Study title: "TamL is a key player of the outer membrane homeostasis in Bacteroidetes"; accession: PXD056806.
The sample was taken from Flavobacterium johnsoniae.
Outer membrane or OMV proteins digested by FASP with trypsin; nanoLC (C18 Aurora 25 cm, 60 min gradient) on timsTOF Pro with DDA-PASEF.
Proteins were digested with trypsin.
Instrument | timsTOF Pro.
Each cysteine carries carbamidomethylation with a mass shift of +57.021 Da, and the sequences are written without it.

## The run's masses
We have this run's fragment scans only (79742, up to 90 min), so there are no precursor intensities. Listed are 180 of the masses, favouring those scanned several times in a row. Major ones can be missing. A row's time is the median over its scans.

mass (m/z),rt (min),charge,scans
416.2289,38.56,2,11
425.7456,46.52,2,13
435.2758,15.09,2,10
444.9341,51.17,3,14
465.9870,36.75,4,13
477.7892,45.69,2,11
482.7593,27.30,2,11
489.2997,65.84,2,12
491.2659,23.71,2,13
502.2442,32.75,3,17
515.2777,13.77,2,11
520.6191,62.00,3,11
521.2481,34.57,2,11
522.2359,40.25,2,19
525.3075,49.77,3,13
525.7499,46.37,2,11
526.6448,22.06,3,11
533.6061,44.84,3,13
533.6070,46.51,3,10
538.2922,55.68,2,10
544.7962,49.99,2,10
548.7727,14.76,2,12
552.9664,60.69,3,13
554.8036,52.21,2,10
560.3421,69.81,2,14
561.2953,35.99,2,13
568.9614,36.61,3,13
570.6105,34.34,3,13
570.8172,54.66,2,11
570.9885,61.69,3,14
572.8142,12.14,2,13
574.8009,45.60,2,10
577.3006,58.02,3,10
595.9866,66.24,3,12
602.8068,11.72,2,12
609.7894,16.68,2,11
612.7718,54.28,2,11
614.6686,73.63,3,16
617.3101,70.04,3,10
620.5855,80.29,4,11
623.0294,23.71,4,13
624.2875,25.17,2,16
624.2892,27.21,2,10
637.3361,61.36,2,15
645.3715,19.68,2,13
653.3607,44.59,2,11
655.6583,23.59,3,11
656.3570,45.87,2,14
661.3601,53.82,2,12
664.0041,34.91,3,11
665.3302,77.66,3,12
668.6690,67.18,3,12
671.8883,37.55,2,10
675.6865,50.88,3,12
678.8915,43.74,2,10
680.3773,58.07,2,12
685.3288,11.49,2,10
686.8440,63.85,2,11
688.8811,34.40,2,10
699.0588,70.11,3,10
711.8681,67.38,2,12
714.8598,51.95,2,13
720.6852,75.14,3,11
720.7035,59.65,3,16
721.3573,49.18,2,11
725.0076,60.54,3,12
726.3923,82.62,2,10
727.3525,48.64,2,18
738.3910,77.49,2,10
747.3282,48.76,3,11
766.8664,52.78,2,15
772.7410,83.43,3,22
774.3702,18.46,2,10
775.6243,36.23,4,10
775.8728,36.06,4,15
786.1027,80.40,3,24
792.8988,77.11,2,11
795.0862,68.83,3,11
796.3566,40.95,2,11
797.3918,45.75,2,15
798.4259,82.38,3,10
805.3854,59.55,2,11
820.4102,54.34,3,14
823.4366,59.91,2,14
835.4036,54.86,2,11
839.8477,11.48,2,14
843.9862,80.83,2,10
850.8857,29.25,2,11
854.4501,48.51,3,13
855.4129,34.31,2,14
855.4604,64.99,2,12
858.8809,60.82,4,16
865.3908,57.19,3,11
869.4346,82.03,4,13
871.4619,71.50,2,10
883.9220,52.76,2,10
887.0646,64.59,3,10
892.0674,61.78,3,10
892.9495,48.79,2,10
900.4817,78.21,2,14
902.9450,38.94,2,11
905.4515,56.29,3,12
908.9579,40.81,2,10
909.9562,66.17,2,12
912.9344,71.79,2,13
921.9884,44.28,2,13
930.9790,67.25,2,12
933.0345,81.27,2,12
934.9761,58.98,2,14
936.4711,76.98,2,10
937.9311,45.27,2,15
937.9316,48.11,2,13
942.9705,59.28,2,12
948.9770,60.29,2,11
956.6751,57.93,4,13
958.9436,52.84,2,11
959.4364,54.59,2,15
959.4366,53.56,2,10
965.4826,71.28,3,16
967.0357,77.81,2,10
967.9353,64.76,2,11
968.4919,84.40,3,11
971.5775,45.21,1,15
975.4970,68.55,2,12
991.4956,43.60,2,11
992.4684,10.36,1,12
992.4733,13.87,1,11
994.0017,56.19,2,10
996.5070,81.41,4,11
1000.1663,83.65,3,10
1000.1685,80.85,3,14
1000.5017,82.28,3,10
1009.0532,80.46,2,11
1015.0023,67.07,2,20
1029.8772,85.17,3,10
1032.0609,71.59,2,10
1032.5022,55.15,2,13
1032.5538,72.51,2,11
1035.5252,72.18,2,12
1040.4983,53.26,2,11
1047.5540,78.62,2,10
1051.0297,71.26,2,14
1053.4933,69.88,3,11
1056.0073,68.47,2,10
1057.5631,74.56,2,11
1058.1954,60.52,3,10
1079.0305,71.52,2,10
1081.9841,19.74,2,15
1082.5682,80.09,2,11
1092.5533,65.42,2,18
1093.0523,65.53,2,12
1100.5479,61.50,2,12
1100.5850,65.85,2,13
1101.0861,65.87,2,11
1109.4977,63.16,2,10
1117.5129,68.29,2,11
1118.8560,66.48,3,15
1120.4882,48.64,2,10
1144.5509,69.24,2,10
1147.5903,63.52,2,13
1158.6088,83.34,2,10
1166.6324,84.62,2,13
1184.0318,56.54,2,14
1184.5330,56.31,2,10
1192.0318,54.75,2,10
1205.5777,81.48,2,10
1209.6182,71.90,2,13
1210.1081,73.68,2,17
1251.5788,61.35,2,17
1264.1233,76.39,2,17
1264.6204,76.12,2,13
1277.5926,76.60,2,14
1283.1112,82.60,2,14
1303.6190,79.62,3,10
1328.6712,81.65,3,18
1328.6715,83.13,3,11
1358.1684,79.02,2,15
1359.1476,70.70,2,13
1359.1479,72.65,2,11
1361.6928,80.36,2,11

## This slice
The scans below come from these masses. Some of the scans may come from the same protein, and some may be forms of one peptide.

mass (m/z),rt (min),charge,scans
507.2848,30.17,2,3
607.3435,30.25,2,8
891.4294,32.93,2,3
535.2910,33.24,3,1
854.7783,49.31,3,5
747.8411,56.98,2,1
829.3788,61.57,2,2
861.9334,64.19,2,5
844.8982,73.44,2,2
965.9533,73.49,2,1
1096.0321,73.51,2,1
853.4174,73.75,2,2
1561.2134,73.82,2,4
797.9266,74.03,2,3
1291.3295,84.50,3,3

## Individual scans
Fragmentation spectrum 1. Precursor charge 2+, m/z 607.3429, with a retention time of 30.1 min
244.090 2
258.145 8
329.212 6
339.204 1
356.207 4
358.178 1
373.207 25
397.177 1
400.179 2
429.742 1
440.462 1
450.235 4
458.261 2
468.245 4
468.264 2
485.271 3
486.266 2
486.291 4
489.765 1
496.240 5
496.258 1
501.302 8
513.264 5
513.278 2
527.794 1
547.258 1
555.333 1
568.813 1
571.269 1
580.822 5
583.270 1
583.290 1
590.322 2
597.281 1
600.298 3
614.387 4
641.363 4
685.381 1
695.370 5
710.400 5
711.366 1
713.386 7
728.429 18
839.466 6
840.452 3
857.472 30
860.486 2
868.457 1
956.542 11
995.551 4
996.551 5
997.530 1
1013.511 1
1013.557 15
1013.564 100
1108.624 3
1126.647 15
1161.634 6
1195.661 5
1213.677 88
Peptide matches:
- SIGVENLKPEK (prob. 99%)
From: TonB-dependent receptor, plug (Fjoh_1490, A5FJU2)
Ions assigned: 373.207 is y3 | 501.302 is y4 | 614.387 is y5 | 728.429 is y6 | 857.472 is y7 | 956.542 is y8 | 1013.564 is y9 | 1126.647 is y10 | 258.145 is b3 | 600.298 is b6 | 713.386 is b7 | 356.207 is y6-NH3^2+ | 839.466 is y7-H2O | 840.452 is y7-NH3 | 995.551 is y9-H2O | 339.204 is b4-H2O | 468.245 is b5-H2O | 583.270 is b6-NH3 | 695.370 is b7-H2O | 1213.677 is precursor | 485.271 is int(ENLK)

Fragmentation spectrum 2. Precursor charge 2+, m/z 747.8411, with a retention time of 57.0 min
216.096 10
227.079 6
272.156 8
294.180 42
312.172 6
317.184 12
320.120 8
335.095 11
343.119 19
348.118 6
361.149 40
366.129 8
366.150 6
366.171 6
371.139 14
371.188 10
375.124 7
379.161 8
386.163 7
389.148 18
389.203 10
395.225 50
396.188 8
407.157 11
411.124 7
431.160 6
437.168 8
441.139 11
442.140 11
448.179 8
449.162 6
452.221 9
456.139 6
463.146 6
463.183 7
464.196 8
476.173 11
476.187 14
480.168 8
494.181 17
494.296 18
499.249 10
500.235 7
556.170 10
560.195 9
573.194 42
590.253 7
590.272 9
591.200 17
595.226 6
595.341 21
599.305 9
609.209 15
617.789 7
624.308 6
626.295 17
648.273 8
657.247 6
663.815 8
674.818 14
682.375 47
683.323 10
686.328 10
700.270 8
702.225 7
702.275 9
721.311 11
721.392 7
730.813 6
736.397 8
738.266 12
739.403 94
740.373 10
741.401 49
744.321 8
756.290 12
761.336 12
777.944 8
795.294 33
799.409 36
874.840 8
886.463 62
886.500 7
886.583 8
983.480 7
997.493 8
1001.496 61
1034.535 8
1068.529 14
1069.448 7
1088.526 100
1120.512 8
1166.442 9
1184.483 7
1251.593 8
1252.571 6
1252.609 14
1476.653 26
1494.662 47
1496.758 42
Peptide matches:
- ENYSDFGSTVTFK (prob. 99%)
From: TonB-dependent receptor, plug (Fjoh_1490, A5FJU2)
Ions assigned: 294.180 is y2 | 395.225 is y3 | 494.296 is y4 | 595.341 is y5 | 682.375 is y6 | 739.403 is y7 | 886.463 is y8 | 1001.496 is y9 | 1088.526 is y10 | 1251.593 is y11 | 626.295 is y11^2+ | 683.323 is y12^2+ | 407.157 is b3 | 494.181 is b4 | 609.209 is b5 | 756.290 is b6 | 721.392 is y7-H2O | 983.480 is y9-H2O | 617.789 is y11-NH3^2+ | 674.818 is y12-NH3^2+ | 389.148 is b3-H2O | 476.173 is b4-H2O | 591.200 is b5-H2O | 738.266 is b6-H2O | 795.294 is b7-H2O | 1184.483 is b11-NH3 | 216.096 is a2 | 379.161 is a3 | 1494.662 is precursor | 320.120 is int(DFG) | 348.118 is int(YSD-H2O) | 366.129 is int(YSD) | 389.203 is int(STVT) | 480.168 is int(NYSD)

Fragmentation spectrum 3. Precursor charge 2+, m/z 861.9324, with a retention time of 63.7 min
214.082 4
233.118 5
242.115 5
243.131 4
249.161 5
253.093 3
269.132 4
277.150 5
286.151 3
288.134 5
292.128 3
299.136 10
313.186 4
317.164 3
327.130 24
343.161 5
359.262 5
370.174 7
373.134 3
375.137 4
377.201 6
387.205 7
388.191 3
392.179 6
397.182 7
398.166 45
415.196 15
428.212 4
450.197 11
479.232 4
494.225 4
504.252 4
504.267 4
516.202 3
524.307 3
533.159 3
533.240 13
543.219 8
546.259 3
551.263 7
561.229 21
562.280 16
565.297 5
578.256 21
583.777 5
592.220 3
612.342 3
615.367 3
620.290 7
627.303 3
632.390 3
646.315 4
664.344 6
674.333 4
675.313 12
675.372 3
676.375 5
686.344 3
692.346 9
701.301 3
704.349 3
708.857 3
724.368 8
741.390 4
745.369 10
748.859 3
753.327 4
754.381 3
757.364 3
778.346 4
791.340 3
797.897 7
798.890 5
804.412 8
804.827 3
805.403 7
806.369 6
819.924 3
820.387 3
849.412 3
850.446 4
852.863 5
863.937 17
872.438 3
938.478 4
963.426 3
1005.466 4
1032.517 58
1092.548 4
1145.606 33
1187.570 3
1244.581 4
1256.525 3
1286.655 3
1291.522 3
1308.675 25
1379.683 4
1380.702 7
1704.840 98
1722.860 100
Peptide matches:
- QSGAAYIDLELNATEK (prob. 99%)
From: TonB-dependent receptor, plug (Fjoh_1490, A5FJU2)
Ions assigned: 377.201 is y3 | 562.280 is y5 | 675.372 is y6 | 804.412 is y7 | 1032.517 is y9 | 1145.606 is y10 | 1308.675 is y11 | 1379.683 is y12 | 754.381 is y14^2+ | 797.897 is y15^2+ | 415.196 is b5 | 578.256 is b6 | 806.369 is b8 | 646.315 is y11-NH3^2+ | 745.369 is y14-H2O^2+ | 327.130 is b4-NH3 | 397.182 is b5-H2O | 398.166 is b5-NH3 | 561.229 is b6-NH3 | 1722.860 is precursor | 392.179 is int(YID) | 428.212 is int(ELNA)

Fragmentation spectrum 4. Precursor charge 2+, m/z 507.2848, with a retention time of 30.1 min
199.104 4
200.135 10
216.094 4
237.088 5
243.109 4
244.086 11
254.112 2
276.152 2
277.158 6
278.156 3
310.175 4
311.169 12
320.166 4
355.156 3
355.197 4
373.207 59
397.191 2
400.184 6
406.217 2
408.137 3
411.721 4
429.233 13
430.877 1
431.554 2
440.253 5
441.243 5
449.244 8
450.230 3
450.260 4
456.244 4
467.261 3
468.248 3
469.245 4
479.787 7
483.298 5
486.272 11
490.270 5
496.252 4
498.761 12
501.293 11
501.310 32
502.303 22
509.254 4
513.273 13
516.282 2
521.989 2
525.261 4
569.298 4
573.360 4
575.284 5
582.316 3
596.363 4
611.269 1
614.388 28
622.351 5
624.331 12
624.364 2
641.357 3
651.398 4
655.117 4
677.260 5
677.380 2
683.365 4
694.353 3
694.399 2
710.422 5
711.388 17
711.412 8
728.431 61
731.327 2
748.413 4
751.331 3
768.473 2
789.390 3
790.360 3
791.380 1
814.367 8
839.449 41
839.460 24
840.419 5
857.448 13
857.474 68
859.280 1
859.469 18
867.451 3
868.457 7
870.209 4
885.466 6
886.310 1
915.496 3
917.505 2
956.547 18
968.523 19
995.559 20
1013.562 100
Against scan 1, this peptide measures about 200.12 Da lighter. The peaks in common include that scan's y3, y4, y5, y6, y7 and y8. Shifted by that mass: scan 1's b6 to 400.184 (b4 here), b7 to 513.273 (b5 here).
Peptide matches:
- GVENLKPEK (prob. 99%)
From: TonB-dependent receptor, plug (Fjoh_1490, A5FJU2)
Ions assigned: 276.152 is y2 | 373.207 is y3 | 501.310 is y4 | 614.388 is y5 | 728.431 is y6 | 857.474 is y7 | 429.233 is y7^2+ | 956.547 is y8 | 400.184 is b4 | 513.273 is b5 | 641.357 is b6 | 867.451 is b8 | 355.197 is y3-H2O | 483.298 is y4-H2O | 710.422 is y6-H2O | 711.412 is y6-NH3 | 839.460 is y7-H2O | 624.331 is b6-NH3 | 1013.562 is precursor | 456.244 is int(VENL)

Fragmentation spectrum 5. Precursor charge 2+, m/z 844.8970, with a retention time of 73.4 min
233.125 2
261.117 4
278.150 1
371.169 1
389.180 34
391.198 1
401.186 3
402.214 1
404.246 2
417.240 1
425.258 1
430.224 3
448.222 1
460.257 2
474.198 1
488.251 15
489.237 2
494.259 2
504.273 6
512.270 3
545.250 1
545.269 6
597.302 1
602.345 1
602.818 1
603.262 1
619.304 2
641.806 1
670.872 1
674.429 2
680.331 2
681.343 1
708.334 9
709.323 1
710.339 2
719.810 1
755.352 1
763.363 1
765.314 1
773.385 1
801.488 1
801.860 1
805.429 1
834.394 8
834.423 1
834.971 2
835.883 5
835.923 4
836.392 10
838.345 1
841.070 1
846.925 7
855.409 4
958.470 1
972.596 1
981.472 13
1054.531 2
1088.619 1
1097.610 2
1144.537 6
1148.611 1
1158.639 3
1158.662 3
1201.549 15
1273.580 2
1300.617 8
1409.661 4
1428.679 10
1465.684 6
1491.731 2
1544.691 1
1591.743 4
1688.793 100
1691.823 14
Peptide matches:
- PYQVGYFTNDSQAAK (prob. 99%)
From: TonB-dependent receptor, plug (Fjoh_1490, A5FJU2)
Ions assigned: 417.240 is y4 | 504.273 is y5 | 619.304 is y6 | 834.394 is y8 | 981.472 is y9 | 1144.537 is y10 | 1201.549 is y11 | 1300.617 is y12 | 1428.679 is y13 | 1591.743 is y14 | 389.180 is b3 | 488.251 is b4 | 545.269 is b5 | 708.334 is b6 | 855.409 is b7 | 641.806 is y12-H2O^2+ | 371.169 is b3-H2O | 233.125 is a2 | 460.257 is a4 | 835.883 is precursor-H2O^2+ | 836.392 is precursor-NH3^2+ | 1688.793 is precursor | 391.198 is int(YQV) | 448.222 is int(YQVG)

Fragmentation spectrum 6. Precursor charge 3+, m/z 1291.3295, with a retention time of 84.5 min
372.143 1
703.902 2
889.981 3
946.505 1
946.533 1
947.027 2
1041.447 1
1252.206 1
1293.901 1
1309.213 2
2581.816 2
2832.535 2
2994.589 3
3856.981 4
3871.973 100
Peptide matches:
- AGEEASYGLYDVNGALVTGILPSTSPLIVTDFFGNKR (prob. 60%)
- anything else (prob. 40%)
From: TonB-dependent receptor, plug (Fjoh_1490, A5FJU2), if the peptide is right
Ions assigned: 703.902 is y12^2+ | 889.981 is y16^2+ | 946.505 is y17^2+ | 1252.206 is y24^2+ | 1309.213 is y25^2+ | 2994.589 is y28 | 1041.447 is b10 | 3871.973 is precursor

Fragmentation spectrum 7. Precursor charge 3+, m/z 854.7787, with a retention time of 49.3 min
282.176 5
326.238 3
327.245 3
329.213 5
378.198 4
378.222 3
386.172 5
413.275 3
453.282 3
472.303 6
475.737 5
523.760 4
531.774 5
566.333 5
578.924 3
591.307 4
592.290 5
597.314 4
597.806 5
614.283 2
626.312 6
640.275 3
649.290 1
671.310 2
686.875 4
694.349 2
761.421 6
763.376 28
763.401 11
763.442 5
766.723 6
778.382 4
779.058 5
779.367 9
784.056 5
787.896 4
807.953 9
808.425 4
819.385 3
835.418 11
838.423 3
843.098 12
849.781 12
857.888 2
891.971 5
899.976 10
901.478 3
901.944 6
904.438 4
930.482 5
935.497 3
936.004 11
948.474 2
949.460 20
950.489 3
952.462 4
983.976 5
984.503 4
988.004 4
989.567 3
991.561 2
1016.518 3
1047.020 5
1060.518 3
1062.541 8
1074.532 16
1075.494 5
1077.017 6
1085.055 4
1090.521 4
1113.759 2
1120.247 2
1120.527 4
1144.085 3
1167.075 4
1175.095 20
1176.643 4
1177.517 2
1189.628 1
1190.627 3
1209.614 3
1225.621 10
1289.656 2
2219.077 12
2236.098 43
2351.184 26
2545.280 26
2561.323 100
Peptide matches:
- IVLSGQYARPTDAQINAATSQTQ[Deamidated]K (prob. 60%)
- IVLSGQYARPTDAQINAATSQ[Deamidated]TQK (prob. 20%)
- anything else (prob. 20%)
From: TonB-dependent receptor, plug (Fjoh_1490, A5FJU2), if the peptide is right
Ions assigned for the first candidate: 592.290 is y5 | 835.418 is y8 | 949.460 is y9 | 1062.541 is y10 | 531.774 is y10^2+ | 787.896 is y15^2+ | 1047.020 is y19^2+ | 784.056 is y22^3+ | 326.238 is b3 | 413.275 is b4 | 761.421 is b7 | 686.875 is b13^2+ | 899.976 is b17^2+ | 935.497 is b18^2+ | 1144.085 is b22^2+ | 779.367 is y15-NH3^2+ | 2219.077 is y21-H2O | 1167.075 is y22-NH3^2+ | 1085.055 is b21-NH3^2+

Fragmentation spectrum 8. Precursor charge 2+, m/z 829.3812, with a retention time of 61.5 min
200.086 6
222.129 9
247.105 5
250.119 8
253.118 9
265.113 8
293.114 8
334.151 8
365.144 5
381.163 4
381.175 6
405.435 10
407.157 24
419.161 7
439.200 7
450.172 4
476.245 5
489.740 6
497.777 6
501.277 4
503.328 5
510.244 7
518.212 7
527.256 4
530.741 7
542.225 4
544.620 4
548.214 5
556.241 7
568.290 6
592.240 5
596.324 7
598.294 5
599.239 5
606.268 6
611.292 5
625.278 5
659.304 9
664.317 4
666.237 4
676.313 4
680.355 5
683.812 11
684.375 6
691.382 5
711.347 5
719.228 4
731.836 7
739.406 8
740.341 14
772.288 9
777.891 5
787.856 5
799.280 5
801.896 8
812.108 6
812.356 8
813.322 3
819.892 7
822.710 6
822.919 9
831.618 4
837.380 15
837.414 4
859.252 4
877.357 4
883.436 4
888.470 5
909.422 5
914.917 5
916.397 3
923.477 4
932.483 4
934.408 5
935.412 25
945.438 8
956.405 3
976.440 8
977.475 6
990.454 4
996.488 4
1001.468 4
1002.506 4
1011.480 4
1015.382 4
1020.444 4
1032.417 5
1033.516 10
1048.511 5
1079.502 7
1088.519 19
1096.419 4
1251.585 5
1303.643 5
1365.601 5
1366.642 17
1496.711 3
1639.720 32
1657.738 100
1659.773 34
Relative to scan 2, this peptide measures about 163.08 Da heavier. Recurring here: scan 2's y7, y10 and y11. Shifted by that mass: scan 2's b5 to 772.288 (b6 here).
Peptide matches:
- YENYSDFGSTVTFK (prob. 90%)
From: TonB-dependent receptor, plug (Fjoh_1490, A5FJU2)
Ions assigned: 739.406 is y7 | 1088.519 is y10 | 1251.585 is y11 | 293.114 is b2 | 407.157 is b3 | 772.288 is b6 | 1657.738 is precursor

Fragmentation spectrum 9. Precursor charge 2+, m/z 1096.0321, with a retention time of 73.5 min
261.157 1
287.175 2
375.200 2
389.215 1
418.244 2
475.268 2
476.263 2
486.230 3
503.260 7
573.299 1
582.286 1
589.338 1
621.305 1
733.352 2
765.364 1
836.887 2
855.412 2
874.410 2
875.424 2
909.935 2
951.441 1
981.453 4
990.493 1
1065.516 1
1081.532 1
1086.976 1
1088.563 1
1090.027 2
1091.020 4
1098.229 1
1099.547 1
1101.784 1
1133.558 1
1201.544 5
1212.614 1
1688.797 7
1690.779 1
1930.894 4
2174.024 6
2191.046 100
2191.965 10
Peptide matches:
- FINGAPYQVGYFTNDSQAAK (prob. 85%)
- anything else (prob. 15%)
From: TonB-dependent receptor, plug (Fjoh_1490, A5FJU2)
Ions assigned: 733.352 is y7 | 981.453 is y9 | 1201.544 is y11 | 1688.797 is y15 | 1930.894 is y18 | 261.157 is b2 | 375.200 is b3 | 503.260 is b5 | 990.493 is b9 | 486.230 is b5-NH3 | 874.410 is b8-NH3 | 475.268 is a5 | 2191.046 is precursor

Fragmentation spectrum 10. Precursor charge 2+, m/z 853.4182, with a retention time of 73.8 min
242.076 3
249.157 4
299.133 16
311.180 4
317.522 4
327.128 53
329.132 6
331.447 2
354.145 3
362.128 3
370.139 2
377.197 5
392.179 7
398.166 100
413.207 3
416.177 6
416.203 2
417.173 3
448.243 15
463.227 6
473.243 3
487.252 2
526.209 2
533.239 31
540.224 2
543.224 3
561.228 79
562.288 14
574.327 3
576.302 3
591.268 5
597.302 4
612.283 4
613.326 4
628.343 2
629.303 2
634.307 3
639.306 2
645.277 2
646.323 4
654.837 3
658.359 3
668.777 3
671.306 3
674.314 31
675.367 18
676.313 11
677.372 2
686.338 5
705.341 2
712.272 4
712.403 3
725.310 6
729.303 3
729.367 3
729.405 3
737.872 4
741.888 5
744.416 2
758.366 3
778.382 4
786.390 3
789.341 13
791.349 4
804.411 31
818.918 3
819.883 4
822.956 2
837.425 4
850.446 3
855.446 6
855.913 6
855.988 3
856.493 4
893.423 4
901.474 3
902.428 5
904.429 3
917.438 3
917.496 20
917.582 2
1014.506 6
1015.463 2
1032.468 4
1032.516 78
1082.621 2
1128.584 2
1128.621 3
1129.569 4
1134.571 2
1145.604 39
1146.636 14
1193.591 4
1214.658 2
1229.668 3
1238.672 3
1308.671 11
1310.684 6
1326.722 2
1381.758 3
Compared with scan 3, the neutral mass is about 17.03 Da lighter. Recurring here: scan 3's y3, y5, y6, y7, y9, y10 and y11. Shifted by that mass: that scan's b5 to 398.166, b6 to 561.228, b8 to 789.341.
Peptide matches:
- [Gln->pyro-Glu]-QSGAAYIDLELNATEK (prob. 99%)
From: TonB-dependent receptor, plug (Fjoh_1490, A5FJU2)
Ions assigned: 377.197 is y3 | 448.243 is y4 | 562.288 is y5 | 675.367 is y6 | 804.411 is y7 | 917.496 is y8 | 1032.516 is y9 | 1145.604 is y10 | 1308.671 is y11 | 654.837 is y11^2+ | 327.128 is b4 | 398.166 is b5 | 561.228 is b6 | 674.314 is b7 | 789.341 is b8 | 902.428 is b9 | 786.390 is y7-H2O | 1014.506 is y9-H2O | 1128.584 is y10-NH3 | 646.323 is y11-NH3^2+ | 543.224 is b6-H2O | 299.133 is a4 | 533.239 is a6 | 392.179 is int(YID) | 416.177 is int(NATE)

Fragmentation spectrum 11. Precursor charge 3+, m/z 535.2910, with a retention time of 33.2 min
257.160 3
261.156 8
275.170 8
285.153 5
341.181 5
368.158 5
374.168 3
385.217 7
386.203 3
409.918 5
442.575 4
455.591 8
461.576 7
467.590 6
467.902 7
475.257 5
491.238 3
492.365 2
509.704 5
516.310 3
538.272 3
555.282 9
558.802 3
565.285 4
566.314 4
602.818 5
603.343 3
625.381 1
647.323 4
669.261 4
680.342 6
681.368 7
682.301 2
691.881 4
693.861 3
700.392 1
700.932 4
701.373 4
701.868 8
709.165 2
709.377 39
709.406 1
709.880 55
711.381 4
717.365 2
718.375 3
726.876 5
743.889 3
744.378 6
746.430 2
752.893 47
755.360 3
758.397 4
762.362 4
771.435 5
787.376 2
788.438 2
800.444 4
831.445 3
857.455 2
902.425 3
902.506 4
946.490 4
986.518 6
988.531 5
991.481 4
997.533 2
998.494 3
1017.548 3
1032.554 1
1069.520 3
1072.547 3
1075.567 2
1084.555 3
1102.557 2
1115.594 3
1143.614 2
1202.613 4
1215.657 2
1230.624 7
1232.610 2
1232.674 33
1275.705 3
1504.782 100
Peptide matches:
- VSGQTGFRAPSLQQK (prob. 99%)
From: TonB-dependent receptor, plug (Fjoh_1490, A5FJU2)
Ions assigned: 275.170 is y2 | 516.310 is y4 | 603.343 is y5 | 700.392 is y6 | 771.435 is y7 | 566.314 is y10^2+ | 1232.674 is y11 | 709.377 is y13^2+ | 1504.782 is y14 | 752.893 is y14^2+ | 257.160 is y2-H2O | 385.217 is y3-H2O | 386.203 is y3-NH3 | 743.889 is y14-H2O^2+ | 744.378 is y14-NH3^2+ | 374.168 is int(SGQT) | 709.880 is y13^2+ isotope

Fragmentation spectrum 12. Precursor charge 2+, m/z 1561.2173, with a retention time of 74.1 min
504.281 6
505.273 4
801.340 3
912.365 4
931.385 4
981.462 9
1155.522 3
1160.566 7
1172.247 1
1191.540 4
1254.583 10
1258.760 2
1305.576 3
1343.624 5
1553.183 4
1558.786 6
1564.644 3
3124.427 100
Compared with scan 9, this peptide measures about 930.37 Da heavier. The peaks in common include that scan's y9. Moved by the same mass: scan 9's b2 to 1191.540 (b10 here), b3 to 1305.576 (b11 here).
Peptide matches:
- YFESSSTQ[Deamidated]FINGAPYQVGYFTNDSQAAK (prob. 70%)
- YFESSSTQFIN[Deamidated]GAPYQVGYFTNDSQAAK (prob. 10%)
- anything else (prob. 20%)
From: TonB-dependent receptor, plug (Fjoh_1490, A5FJU2), if the peptide is right
Ions assigned for the first candidate: 504.281 is y5 | 981.462 is y9 | 1160.566 is y21^2+ | 1254.583 is y23^2+ | 931.385 is b8 | 1191.540 is b10 | 1305.576 is b11

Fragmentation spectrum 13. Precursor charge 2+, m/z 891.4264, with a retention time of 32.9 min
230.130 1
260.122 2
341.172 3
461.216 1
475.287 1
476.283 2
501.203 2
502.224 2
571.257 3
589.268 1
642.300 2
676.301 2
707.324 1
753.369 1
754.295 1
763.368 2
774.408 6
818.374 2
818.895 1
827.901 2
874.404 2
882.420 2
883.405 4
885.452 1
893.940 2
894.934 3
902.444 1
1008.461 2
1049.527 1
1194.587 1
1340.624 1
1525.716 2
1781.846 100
Peptide matches:
- GAGAQGFSGFQPSDAKEK (prob. 99%)
From: TonB-dependent receptor, plug (Fjoh_1490, A5FJU2)
Ions assigned: 475.287 is y4 | 774.408 is y7 | 902.444 is y8 | 1049.527 is y9 | 1340.624 is y12 | 1525.716 is y14 | 763.368 is y14^2+ | 589.268 is b7 | 676.301 is b8 | 1008.461 is b11 | 818.374 is b17^2+ | 818.895 is y16-NH3^2+ | 571.257 is b7-H2O | 882.420 is precursor-H2O^2+ | 1781.846 is precursor

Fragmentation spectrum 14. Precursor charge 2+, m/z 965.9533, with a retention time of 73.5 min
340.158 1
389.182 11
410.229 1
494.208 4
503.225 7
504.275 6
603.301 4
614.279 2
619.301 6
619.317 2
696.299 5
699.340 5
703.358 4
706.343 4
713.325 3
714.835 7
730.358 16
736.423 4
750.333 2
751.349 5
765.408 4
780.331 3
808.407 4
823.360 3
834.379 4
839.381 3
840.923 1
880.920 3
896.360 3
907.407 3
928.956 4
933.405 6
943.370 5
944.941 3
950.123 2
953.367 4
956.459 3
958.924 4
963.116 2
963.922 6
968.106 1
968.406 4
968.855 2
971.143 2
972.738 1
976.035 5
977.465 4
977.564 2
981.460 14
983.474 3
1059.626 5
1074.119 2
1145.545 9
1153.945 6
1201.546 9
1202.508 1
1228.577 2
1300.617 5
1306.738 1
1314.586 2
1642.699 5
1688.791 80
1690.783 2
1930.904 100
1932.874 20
Compared with scan 5, this peptide measures about 242.11 Da heavier. Recurring here: that scan's y5, y6, y8, y9, y11 and y12. Moved by the same mass: that scan's b4 to 730.358 (b7 here).
Peptide matches:
- NGAPYQVGYFTNDSQAAK (prob. 99%)
From: TonB-dependent receptor, plug (Fjoh_1490, A5FJU2)
Ions assigned: 504.275 is y5 | 619.301 is y6 | 834.379 is y8 | 981.460 is y9 | 1201.546 is y11 | 1300.617 is y12 | 714.835 is y13^2+ | 1688.791 is y15 | 340.158 is b4 | 503.225 is b5 | 730.358 is b7 | 1642.699 is b15 | 713.325 is b7-NH3 | 933.405 is b9-NH3 | 389.182 is int(PYQ)

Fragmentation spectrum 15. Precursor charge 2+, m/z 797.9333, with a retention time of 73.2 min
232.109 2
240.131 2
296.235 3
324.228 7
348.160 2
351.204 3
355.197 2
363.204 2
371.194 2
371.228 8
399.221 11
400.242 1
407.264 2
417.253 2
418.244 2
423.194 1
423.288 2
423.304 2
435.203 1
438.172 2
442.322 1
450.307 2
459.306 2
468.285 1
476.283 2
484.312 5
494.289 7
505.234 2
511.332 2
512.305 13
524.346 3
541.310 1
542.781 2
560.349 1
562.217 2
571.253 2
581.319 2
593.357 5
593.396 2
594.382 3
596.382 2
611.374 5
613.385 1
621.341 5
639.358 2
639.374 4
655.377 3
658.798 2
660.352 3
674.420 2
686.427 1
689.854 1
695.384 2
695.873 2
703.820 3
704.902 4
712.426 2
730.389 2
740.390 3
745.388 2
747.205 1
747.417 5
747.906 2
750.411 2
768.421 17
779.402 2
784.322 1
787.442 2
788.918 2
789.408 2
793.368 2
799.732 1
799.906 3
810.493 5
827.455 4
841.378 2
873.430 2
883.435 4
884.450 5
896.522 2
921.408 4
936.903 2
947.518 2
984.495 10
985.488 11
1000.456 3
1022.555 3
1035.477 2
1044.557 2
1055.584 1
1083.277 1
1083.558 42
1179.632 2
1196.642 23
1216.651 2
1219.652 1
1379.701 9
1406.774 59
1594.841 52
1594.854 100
Peptide matches:
- TSPLIVTDFFGNKR (prob. 99%)
From: TonB-dependent receptor, plug (Fjoh_1490, A5FJU2)
Ions assigned: 417.253 is y3 | 621.341 is y5 | 768.421 is y6 | 883.435 is y7 | 984.495 is y8 | 1083.558 is y9 | 1196.642 is y10 | 655.377 is y11^2+ | 1406.774 is y12 | 747.417 is y13^2+ | 399.221 is b4 | 512.305 is b5 | 611.374 is b6 | 712.426 is b7 | 827.455 is b8 | 1179.632 is y10-NH3 | 695.384 is y12-NH3^2+ | 494.289 is b5-H2O | 593.357 is b6-H2O | 371.228 is a4 | 484.312 is a5 | 788.918 is precursor-H2O^2+ | 789.408 is precursor-NH3^2+ | 1594.854 is precursor | 324.228 is int(PLI) | 524.346 is int(PLIVT) | 639.374 is int(PLIVTD)

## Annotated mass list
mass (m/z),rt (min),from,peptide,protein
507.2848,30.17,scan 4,GVENLKPEK,"TonB-dependent receptor, plug (A5FJU2)"
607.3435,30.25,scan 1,SIGVENLKPEK,"TonB-dependent receptor, plug (A5FJU2)"
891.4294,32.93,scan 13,GAGAQGFSGFQPSDAKEK,"TonB-dependent receptor, plug (A5FJU2)"
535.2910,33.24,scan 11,VSGQTGFRAPSLQQK,"TonB-dependent receptor, plug (A5FJU2)"
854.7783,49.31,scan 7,IVLSGQYARPTDAQINAATSQTQ[Deamidated]K (uncertain),"TonB-dependent receptor, plug (A5FJU2), if the peptide is right"
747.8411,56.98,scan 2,ENYSDFGSTVTFK,"TonB-dependent receptor, plug (A5FJU2)"
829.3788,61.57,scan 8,YENYSDFGSTVTFK,"TonB-dependent receptor, plug (A5FJU2)"
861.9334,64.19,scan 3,QSGAAYIDLELNATEK,"TonB-dependent receptor, plug (A5FJU2)"
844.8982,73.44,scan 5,PYQVGYFTNDSQAAK,"TonB-dependent receptor, plug (A5FJU2)"
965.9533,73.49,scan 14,NGAPYQVGYFTNDSQAAK,"TonB-dependent receptor, plug (A5FJU2)"
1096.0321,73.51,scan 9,FINGAPYQVGYFTNDSQAAK,"TonB-dependent receptor, plug (A5FJU2)"
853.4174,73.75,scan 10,[Gln->pyro-Glu]-QSGAAYIDLELNATEK,"TonB-dependent receptor, plug (A5FJU2)"
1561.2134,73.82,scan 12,YFESSSTQ[Deamidated]FINGAPYQVGYFTNDSQAAK (uncertain),"TonB-dependent receptor, plug (A5FJU2), if the peptide is right"
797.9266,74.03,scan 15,TSPLIVTDFFGNKR,"TonB-dependent receptor, plug (A5FJU2)"
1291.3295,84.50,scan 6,AGEEASYGLYDVNGALVTGILPSTSPLIVTDFFGNKR (uncertain),"TonB-dependent receptor, plug (A5FJU2), if the peptide is right"

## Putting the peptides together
- Scans 1, 2, 3, 4, 5, 8, 9, 10, 11, 13, 14 and 15: 11 peptides of TonB-dependent receptor, plug (Fjoh_1490, A5FJU2). These scans cover residues 521-552, 555-570, 579-592, 607-621 and 630-660 of its 948 residues. Scans 6, 7 and 12 may belong here too.